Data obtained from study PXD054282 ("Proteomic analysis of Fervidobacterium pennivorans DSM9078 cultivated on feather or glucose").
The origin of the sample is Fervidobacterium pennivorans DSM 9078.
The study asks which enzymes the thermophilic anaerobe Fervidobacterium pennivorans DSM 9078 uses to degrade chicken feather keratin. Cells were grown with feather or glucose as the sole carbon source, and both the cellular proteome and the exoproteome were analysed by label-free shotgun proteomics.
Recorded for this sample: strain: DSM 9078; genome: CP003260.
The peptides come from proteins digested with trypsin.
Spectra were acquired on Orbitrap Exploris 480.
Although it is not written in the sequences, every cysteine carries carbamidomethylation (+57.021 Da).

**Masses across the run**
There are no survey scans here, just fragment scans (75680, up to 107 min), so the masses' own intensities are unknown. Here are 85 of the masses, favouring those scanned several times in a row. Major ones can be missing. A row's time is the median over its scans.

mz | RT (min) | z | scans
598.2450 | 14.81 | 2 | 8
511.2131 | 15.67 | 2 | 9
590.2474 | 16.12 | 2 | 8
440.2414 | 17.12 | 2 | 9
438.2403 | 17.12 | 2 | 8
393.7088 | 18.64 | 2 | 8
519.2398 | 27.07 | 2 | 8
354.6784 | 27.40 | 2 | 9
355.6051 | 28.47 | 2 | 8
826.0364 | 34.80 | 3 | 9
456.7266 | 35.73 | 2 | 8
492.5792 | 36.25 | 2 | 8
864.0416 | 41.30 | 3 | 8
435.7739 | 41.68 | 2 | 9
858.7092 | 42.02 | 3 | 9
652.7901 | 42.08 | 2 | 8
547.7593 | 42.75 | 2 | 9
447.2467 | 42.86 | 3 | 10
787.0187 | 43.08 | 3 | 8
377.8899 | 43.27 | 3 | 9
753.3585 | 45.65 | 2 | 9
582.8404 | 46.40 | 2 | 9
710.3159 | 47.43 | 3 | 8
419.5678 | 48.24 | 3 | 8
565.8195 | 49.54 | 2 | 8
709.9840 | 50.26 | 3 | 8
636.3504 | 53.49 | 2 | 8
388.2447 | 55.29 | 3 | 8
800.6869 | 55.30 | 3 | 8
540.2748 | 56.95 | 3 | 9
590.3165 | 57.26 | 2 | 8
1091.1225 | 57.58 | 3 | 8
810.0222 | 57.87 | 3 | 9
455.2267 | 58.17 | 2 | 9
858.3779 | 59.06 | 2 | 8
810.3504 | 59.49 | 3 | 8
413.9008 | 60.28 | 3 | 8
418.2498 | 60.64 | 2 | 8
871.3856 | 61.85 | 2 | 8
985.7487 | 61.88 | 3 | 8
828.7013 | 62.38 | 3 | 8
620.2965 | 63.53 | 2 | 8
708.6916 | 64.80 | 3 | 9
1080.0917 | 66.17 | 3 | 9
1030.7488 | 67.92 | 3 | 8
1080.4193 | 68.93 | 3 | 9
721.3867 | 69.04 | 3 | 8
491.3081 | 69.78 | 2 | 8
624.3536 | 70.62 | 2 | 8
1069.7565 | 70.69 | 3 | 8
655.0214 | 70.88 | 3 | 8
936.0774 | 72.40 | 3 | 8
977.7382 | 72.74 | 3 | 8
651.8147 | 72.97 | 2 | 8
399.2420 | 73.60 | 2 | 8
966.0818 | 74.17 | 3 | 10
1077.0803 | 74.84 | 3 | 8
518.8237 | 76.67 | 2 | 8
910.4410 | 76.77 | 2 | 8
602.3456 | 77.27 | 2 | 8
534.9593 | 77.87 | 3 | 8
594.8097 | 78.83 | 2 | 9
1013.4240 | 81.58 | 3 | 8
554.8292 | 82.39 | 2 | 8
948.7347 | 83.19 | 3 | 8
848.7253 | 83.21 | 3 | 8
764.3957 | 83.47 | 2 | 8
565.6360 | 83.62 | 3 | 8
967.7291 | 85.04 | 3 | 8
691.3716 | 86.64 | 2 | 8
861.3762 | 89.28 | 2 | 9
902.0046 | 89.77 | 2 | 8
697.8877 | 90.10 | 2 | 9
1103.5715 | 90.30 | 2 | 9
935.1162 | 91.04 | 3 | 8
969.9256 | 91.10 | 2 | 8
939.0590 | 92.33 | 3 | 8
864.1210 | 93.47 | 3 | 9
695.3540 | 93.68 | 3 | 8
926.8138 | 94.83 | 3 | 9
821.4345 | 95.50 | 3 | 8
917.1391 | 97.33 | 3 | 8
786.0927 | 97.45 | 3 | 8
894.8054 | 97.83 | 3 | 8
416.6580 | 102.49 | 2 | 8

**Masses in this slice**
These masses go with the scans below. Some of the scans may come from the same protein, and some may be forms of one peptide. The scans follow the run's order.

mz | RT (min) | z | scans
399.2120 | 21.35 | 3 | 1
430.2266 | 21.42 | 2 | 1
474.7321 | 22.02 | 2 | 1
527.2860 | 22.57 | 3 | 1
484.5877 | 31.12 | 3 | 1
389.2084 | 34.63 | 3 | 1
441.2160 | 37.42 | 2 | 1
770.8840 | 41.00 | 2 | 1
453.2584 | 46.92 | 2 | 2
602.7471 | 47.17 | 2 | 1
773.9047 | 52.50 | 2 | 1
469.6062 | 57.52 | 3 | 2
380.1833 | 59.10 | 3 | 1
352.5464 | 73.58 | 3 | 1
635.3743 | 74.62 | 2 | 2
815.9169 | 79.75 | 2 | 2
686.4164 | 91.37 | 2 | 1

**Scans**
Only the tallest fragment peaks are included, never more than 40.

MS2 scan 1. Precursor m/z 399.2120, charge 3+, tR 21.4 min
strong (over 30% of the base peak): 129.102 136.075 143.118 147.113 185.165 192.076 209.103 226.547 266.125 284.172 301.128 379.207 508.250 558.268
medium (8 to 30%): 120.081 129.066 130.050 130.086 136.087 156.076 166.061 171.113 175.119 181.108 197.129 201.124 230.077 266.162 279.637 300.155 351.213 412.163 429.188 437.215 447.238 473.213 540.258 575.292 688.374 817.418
Candidate: AHGIELQYHK (0.99)
Source protein: CRISPR-associated protein, Cmr3 family (Ferpe_1535, H9UDL0)
What each peak is:
| m/z | ion |
|---|---|
| 129.10 | y1-H2O |
| 130.09 | y1-NH3 |
| 136.08 | imm Y |
| 143.12 | internal-GI-CO |
| 147.11 | y1 |
| 171.11 | internal-GI |
| 181.11 | a2 |
| 209.10 | b2 |
| 266.13 | b3 |
| 266.16 | y2-H2O |
| 279.64 | y4-NH3++ |
| 284.17 | y2 |
| 300.16 | internal-GIE |
| 301.13 | internal-YH |
| 351.21 | a4 |
| 379.21 | b4 |
| 429.19 | internal-QYH |
| 437.22 | internal-HGIE |
| 447.24 | y3 |
| 508.25 | b5 |
| 558.27 | y4-NH3 |
| 575.29 | y4 |
| 688.37 | y5 |
| 817.42 | y6 |

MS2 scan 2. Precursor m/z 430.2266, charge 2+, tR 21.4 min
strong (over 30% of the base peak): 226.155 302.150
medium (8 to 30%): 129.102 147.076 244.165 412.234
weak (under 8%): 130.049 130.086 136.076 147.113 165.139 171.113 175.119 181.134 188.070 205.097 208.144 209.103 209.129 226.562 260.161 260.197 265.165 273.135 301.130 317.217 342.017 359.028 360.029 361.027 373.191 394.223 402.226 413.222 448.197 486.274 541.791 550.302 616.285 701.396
Candidate: HYFPAPK (0.90)
Source protein: CRISPR-associated protein, Cmr3 family (Ferpe_1535, H9UDL0)
What each peak is:
| m/z | ion |
|---|---|
| 129.10 | y1-H2O |
| 130.09 | y1-NH3 |
| 136.08 | imm Y |
| 147.11 | y1 |
| 226.16 | y2-H2O |
| 244.17 | y2 |
| 273.14 | a2 |
| 301.13 | b2 |
| 448.20 | b3 |
| 616.29 | b5 |

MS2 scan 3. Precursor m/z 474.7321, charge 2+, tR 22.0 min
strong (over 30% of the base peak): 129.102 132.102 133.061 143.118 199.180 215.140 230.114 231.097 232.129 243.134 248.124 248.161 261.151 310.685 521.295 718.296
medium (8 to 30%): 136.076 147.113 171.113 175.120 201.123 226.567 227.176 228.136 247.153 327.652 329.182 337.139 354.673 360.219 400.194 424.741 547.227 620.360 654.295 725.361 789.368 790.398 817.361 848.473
Candidate: RNEM[Oxidation]GNVL (0.70) / anything else (0.30)
Source protein: Ion-translocating oxidoreductase complex subunit G (rnfG, H9U9Z6), if the peptide is right
What each peak is:
| m/z | ion |
|---|---|
| 132.10 | y1 |
| 400.19 | b3 |
| 547.23 | b4 |
| 654.30 | b6-CH4SO |
| 718.30 | b6 |
| 789.37 | a7 |
| 817.36 | b7 |

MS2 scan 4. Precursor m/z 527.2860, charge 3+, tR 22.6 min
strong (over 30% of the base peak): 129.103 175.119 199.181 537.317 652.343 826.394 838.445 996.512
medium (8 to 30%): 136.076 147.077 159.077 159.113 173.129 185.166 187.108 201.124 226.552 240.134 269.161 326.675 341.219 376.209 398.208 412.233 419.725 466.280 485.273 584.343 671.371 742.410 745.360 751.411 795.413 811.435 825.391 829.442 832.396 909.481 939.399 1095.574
Candidate: KQEVVSASVDAYKR (0.99)
Source protein: Uncharacterized protein (Ferpe_0931, H9UBZ9)
What each peak is:
| m/z | ion |
|---|---|
| 136.08 | imm Y |
| 159.08 | internal-SA |
| 159.11 | internal-VS-CO |
| 175.12 | y1 |
| 187.11 | internal-VS |
| 240.13 | b2-NH3 |
| 269.16 | y4++ |
| 326.68 | y5++ |
| 376.21 | y6++ |
| 419.73 | y7++ |
| 466.28 | y3 |
| 485.27 | b4 |
| 537.32 | y4 |
| 584.34 | b5 |
| 652.34 | y5 |
| 671.37 | b6 |
| 742.41 | b7 |
| 751.41 | y6 |
| 811.44 | b8-H2O |
| 829.44 | b8 |
| 838.45 | y7 |
| 909.48 | y8 |
| 996.51 | y9 |
| 1095.57 | y10 |

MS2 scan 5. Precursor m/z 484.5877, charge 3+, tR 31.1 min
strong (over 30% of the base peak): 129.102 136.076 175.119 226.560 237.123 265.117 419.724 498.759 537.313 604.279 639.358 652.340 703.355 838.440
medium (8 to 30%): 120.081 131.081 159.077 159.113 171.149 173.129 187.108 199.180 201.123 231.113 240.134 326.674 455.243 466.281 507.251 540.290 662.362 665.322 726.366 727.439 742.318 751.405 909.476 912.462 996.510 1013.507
Compared with scan 4, the neutral mass is about 128.09 Da lighter. The peaks in common include that scan's y4, y5, y5++, y6, y7, y7++, y8 and y9.
Candidate: QEVVSASVDAYKR (0.99)
Source protein: Uncharacterized protein (Ferpe_0931, H9UBZ9)
What each peak is:
| m/z | ion |
|---|---|
| 136.08 | imm Y |
| 175.12 | y1 |
| 326.67 | y5++ |
| 419.72 | y7++ |
| 455.24 | y8++ |
| 466.28 | y3 |
| 498.76 | y9++ |
| 537.31 | y4 |
| 652.34 | y5 |
| 751.41 | y6 |
| 838.44 | y7 |
| 909.48 | y8 |
| 996.51 | y9 |

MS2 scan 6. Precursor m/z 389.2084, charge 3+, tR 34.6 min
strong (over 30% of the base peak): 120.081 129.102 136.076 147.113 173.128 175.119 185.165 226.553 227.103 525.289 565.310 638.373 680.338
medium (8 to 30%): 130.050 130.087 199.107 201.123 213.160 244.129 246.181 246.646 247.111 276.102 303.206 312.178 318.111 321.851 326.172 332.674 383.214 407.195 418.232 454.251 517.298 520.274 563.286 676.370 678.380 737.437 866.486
Candidate: DKYIEVDGVK (0.99)
Source protein: Uncharacterized protein (Ferpe_0931, H9UBZ9)
What each peak is:
| m/z | ion |
|---|---|
| 129.10 | y1-H2O |
| 130.09 | y1-NH3 |
| 136.08 | imm Y |
| 147.11 | y1 |
| 227.10 | b2-NH3 |
| 244.13 | b2 |
| 246.18 | y2 |
| 303.21 | y3 |
| 407.20 | b3 |
| 418.23 | y4 |
| 517.30 | y5 |
| 520.27 | b4 |

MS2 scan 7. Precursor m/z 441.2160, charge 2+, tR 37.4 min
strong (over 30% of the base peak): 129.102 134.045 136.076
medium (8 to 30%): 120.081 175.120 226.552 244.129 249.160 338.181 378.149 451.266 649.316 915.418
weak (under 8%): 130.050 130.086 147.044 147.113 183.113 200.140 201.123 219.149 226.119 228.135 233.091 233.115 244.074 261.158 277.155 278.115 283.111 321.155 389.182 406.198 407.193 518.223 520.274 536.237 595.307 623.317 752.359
Compared with scan 6, this peptide measures about 284.19 Da lighter. Recurring here: scan 6's b2, b3 and b4. Shifted by that mass: that scan's y4 to 134.05 (y1 here), y5 to 233.12 (y2 here).
Candidate: DKYIEVD (0.95)
Source protein: Uncharacterized protein (Ferpe_0931, H9UBZ9)
What each peak is:
| m/z | ion |
|---|---|
| 134.05 | y1 |
| 136.08 | imm Y |
| 226.12 | b2-H2O |
| 233.12 | y2 |
| 244.13 | b2 |
| 249.16 | internal-YI-CO |
| 277.16 | internal-YI |
| 389.18 | b3-H2O |
| 406.20 | internal-YIE |
| 407.19 | b3 |
| 520.27 | b4 |
| 649.32 | b5 |

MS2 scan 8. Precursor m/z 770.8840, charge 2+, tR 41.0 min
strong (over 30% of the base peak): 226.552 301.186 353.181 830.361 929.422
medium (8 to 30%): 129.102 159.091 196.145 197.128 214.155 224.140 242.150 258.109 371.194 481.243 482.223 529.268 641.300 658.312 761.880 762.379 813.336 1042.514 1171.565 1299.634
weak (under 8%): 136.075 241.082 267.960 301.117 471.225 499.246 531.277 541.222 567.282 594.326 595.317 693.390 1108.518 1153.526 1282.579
Candidate: QLQELVGDENNPGK (0.99)
Source protein: CRISPR-associated protein, Cmr3 family (Ferpe_1535, H9UDL0)
What each peak is:
| m/z | ion |
|---|---|
| 129.10 | y1-H2O |
| 214.16 | a2 |
| 224.14 | b2-H2O |
| 242.15 | b2 |
| 258.11 | internal-QE |
| 301.19 | y3 |
| 353.18 | b3-NH3 |
| 371.19 | internal-LQE |
| 481.24 | b4-H2O |
| 482.22 | b4-NH3 |
| 499.25 | b4 |
| 529.27 | y5 |
| 594.33 | b5-H2O |
| 595.32 | b5-NH3 |
| 641.30 | y6-NH3 |
| 658.31 | y6 |
| 693.39 | b6-H2O |
| 761.88 | precursor-H2O++ |
| 762.38 | precursor-NH3++ |
| 813.34 | y8-NH3 |
| 830.36 | y8 |
| 929.42 | y9 |
| 1042.51 | y10 |
| 1108.52 | b10-H2O |
| 1153.53 | y11-H2O |
| 1171.57 | y11 |
| 1282.58 | y12-NH3 |
| 1299.63 | y12 |

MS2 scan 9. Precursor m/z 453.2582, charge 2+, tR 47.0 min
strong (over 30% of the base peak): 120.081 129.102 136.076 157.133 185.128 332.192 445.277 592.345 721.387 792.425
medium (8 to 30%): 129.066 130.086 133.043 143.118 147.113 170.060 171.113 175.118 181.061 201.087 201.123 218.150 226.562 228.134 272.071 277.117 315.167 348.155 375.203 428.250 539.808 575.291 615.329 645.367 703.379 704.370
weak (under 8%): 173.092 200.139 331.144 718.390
Candidate: IAEFLNAK (0.99)
Source protein: Uncharacterized protein (Ferpe_0931, H9UBZ9)
What each peak is:
| m/z | ion |
|---|---|
| 120.08 | imm F |
| 129.10 | y1-H2O |
| 130.09 | y1-NH3 |
| 147.11 | y1 |
| 157.13 | a2 |
| 173.09 | internal-AE-CO |
| 185.13 | b2 |
| 200.14 | y2-H2O |
| 201.09 | internal-AE |
| 201.12 | y2-NH3 |
| 218.15 | y2 |
| 228.13 | internal-LN |
| 277.12 | internal-EF |
| 315.17 | y3-NH3 |
| 332.19 | y3 |
| 348.16 | internal-AEF |
| 375.20 | internal-FLN |
| 428.25 | y4-NH3 |
| 445.28 | y4 |
| 592.35 | y5 |
| 703.38 | y6-H2O |
| 721.39 | y6 |
| 792.43 | y7 |

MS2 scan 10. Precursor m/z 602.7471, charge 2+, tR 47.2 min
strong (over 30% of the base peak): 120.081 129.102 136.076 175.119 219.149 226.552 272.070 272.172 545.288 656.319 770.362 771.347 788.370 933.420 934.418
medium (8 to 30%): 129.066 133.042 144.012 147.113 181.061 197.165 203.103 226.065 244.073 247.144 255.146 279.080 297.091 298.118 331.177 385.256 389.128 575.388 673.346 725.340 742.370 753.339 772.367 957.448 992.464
Candidate: no peptide assigned

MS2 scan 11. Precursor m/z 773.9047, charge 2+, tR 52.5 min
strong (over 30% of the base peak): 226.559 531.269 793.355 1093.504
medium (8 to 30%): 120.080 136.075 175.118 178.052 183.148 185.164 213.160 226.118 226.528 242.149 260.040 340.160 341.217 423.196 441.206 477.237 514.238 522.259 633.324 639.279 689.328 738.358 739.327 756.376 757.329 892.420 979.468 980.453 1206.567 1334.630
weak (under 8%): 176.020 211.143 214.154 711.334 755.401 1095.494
Candidate: VLQINSVCGVGSTGR (0.99)
Source protein: Glycosyltransferase (Ferpe_0107, H9U9S6)
What each peak is:
| m/z | ion |
|---|---|
| 175.12 | y1 |
| 185.16 | a2 |
| 213.16 | b2 |
| 341.22 | b3 |
| 477.24 | y5 |
| 633.32 | y7 |
| 793.36 | y8 |
| 892.42 | y9 |
| 979.47 | y10 |
| 1093.50 | y11 |
| 1206.57 | y12 |
| 1334.63 | y13 |

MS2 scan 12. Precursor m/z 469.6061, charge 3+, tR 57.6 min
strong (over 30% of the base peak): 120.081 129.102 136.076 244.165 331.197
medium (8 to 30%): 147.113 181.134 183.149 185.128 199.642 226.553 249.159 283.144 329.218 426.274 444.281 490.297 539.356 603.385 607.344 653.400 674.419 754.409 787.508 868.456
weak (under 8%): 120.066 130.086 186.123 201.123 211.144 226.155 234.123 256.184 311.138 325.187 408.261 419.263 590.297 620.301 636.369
Candidate: FGSSQILAIASGKK (0.90)
Source protein: CRISPR-associated protein, Cmr3 family (Ferpe_1535, H9UDL0)
What each peak is:
| m/z | ion |
|---|---|
| 120.08 | imm F |
| 129.10 | y1-H2O |
| 130.09 | y1-NH3 |
| 147.11 | y1 |
| 419.26 | y4 |
| 426.27 | internal-QILA |
| 490.30 | y5 |
| 603.39 | y6 |
| 620.30 | b6 |
| 674.42 | y7 |
| 787.51 | y8 |

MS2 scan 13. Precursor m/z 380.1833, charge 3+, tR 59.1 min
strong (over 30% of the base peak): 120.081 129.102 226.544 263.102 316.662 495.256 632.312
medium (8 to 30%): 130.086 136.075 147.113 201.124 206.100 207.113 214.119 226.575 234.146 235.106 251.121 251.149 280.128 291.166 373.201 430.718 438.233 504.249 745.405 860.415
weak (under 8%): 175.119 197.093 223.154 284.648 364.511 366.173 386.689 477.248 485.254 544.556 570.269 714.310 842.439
Candidate: MFDLHGFGSK (0.99)
Source protein: Glycosyltransferase (Ferpe_0107, H9U9S6)
What each peak is:
| m/z | ion |
|---|---|
| 120.08 | imm F |
| 129.10 | y1-H2O |
| 130.09 | y1-NH3 |
| 147.11 | y1 |
| 223.15 | internal-LH-CO |
| 234.15 | y2 |
| 235.11 | internal-FD-CO |
| 251.12 | a2 |
| 251.15 | internal-LH |
| 263.10 | internal-FD |
| 291.17 | y3 |
| 316.66 | y6++ |
| 373.20 | y7++ |
| 430.72 | y8++ |
| 438.23 | y4 |
| 477.25 | y5-H2O |
| 495.26 | y5 |
| 504.25 | y9++ |
| 632.31 | y6 |
| 745.41 | y7 |
| 860.42 | y8 |

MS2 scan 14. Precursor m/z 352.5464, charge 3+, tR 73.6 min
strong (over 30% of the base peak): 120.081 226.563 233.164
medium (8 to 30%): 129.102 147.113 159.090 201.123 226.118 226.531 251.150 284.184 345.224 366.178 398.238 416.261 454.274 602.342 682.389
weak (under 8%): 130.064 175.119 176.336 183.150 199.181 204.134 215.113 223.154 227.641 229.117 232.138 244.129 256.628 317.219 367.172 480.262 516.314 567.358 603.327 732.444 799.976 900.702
Candidate: FILDIHLGK (0.99)
Source protein: Twitching motility protein PilT (Ferpe_1655, H9UDX0)
What each peak is:
| m/z | ion |
|---|---|
| 120.08 | imm F |
| 129.10 | y1-H2O |
| 147.11 | y1 |
| 201.12 | internal-LD-CO |
| 204.13 | y2 |
| 223.15 | internal-IH-CO |
| 227.64 | y4++ |
| 229.12 | internal-LD |
| 233.16 | a2 |
| 251.15 | internal-IH |
| 284.18 | y5++ |
| 317.22 | y3 |
| 366.18 | internal-DIH |
| 398.24 | y7++ |
| 454.27 | y4 |
| 567.36 | y5 |
| 682.39 | y6 |

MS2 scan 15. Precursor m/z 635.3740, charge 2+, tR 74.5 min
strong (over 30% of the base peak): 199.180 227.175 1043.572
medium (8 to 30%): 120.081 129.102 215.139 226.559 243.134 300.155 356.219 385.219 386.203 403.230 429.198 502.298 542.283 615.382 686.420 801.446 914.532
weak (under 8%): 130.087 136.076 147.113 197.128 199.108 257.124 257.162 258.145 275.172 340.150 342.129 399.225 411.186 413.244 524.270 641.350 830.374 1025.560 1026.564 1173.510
Candidate: LIEIDALVQQK (0.99)
Source protein: Uncharacterized protein (Ferpe_0931, H9UBZ9)
What each peak is:
| m/z | ion |
|---|---|
| 129.10 | y1-H2O |
| 130.09 | y1-NH3 |
| 147.11 | y1 |
| 199.18 | a2 |
| 215.14 | internal-IE-CO |
| 227.18 | b2 |
| 243.13 | internal-IE |
| 257.12 | internal-QQ |
| 257.16 | y2-H2O |
| 258.15 | y2-NH3 |
| 275.17 | y2 |
| 300.16 | internal-IDA |
| 356.22 | b3 |
| 385.22 | y3-H2O |
| 386.20 | y3-NH3 |
| 399.23 | internal-DALV |
| 403.23 | y3 |
| 429.20 | internal-EIDA |
| 502.30 | y4 |
| 615.38 | y5 |
| 686.42 | y6 |
| 801.45 | y7 |
| 914.53 | y8 |
| 1025.56 | y9-H2O |
| 1026.56 | y9-H2O 13C |
| 1043.57 | y9 |

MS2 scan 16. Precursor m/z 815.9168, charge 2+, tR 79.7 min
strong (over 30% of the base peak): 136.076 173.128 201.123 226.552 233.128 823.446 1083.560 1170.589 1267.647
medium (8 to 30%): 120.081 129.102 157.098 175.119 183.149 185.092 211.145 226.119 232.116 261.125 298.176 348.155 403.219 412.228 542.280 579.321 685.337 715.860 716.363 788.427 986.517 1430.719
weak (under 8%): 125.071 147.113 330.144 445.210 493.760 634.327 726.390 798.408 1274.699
Candidate: TVYPSPYPFYGAIR (0.99)
Source protein: CRISPR-associated protein, Cmr3 family (Ferpe_1535, H9UDL0)
What each peak is:
| m/z | ion |
|---|---|
| 120.08 | imm F |
| 136.08 | imm Y |
| 157.10 | internal-PS-CO |
| 173.13 | a2 |
| 175.12 | y1 |
| 185.09 | internal-PS |
| 201.12 | b2 |
| 233.13 | internal-YP-CO |
| 261.13 | internal-YP |
| 330.14 | internal-YPS-H2O |
| 348.16 | internal-YPS |
| 412.23 | y7++ |
| 445.21 | internal-YPSP |
| 493.76 | y8++ |
| 542.28 | y9++ |
| 579.32 | y5 |
| 634.33 | y11++ |
| 715.86 | y12++ |
| 716.36 | y12++ 13C |
| 726.39 | y6 |
| 823.45 | y7 |
| 986.52 | y8 |
| 1083.56 | y9 |
| 1170.59 | y10 |
| 1267.65 | y11 |
| 1430.72 | y12 |

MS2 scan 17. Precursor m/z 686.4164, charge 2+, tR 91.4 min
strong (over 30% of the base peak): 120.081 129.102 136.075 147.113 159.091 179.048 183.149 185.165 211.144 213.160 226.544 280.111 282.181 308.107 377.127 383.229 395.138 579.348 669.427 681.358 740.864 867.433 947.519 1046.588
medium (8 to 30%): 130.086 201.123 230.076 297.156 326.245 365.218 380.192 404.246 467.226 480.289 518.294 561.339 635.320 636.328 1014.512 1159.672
Candidate: VLLVYDPAQILK (0.90)
Source protein: Uncharacterized protein (Ferpe_0931, H9UBZ9)
What each peak is:
| m/z | ion |
|---|---|
| 129.10 | y1-H2O |
| 130.09 | y1-NH3 |
| 136.08 | imm Y |
| 147.11 | y1 |
| 185.17 | a2 |
| 213.16 | b2 |
| 297.16 | internal-PAQ |
| 326.25 | b3 |
| 669.43 | y6 |
| 947.52 | y8 |
| 1046.59 | y9 |
| 1159.67 | y10 |

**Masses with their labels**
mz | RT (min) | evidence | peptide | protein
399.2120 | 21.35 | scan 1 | AHGIELQYHK | CRISPR-associated protein, Cmr3 family (H9UDL0)
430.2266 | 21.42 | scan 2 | HYFPAPK | CRISPR-associated protein, Cmr3 family (H9UDL0)
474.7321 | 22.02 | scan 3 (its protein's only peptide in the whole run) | RNEM[Oxidation]GNVL (uncertain) | rnfG, if the peptide is right (rests on one peptide)
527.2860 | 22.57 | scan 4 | KQEVVSASVDAYKR | Uncharacterized protein (H9UBZ9)
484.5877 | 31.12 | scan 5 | QEVVSASVDAYKR | Uncharacterized protein (H9UBZ9)
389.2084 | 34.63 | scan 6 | DKYIEVDGVK | Uncharacterized protein (H9UBZ9)
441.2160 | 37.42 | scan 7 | DKYIEVD | Uncharacterized protein (H9UBZ9)
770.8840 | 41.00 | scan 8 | QLQELVGDENNPGK | CRISPR-associated protein, Cmr3 family (H9UDL0)
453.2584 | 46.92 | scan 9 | IAEFLNAK | Uncharacterized protein (H9UBZ9)
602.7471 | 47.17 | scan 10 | no label | -
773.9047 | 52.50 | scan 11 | VLQINSVCGVGSTGR | Glycosyltransferase (H9U9S6)
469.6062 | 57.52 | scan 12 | FGSSQILAIASGKK | CRISPR-associated protein, Cmr3 family (H9UDL0)
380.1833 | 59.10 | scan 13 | MFDLHGFGSK | Glycosyltransferase (H9U9S6)
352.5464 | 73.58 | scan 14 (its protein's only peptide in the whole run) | FILDIHLGK | Twitching motility protein PilT (H9UDX0) (rests on one peptide)
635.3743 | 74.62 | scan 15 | LIEIDALVQQK | Uncharacterized protein (H9UBZ9)
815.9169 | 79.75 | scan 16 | TVYPSPYPFYGAIR | CRISPR-associated protein, Cmr3 family (H9UDL0)
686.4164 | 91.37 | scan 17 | VLLVYDPAQILK | Uncharacterized protein (H9UBZ9)

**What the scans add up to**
- Scans 1, 2, 8, 12 and 16: 5 peptides of CRISPR-associated protein, Cmr3 family (Ferpe_1535, H9UDL0). These scans cover residues 32-45, 51-60, 67-80, 98-104 and 283-296 of its 360 residues.
- Scans 4, 5, 6, 7, 9, 15 and 17: 7 peptides of Uncharacterized protein (Ferpe_0931, H9UBZ9). These scans cover residues 29-38, 95-102, 124-137 and 168-190 of its 221 residues.
- Scans 11 and 13: 2 peptides of Glycosyltransferase (Ferpe_0107, H9U9S6). These scans cover residues 3-17 and 66-75 of its 409 residues.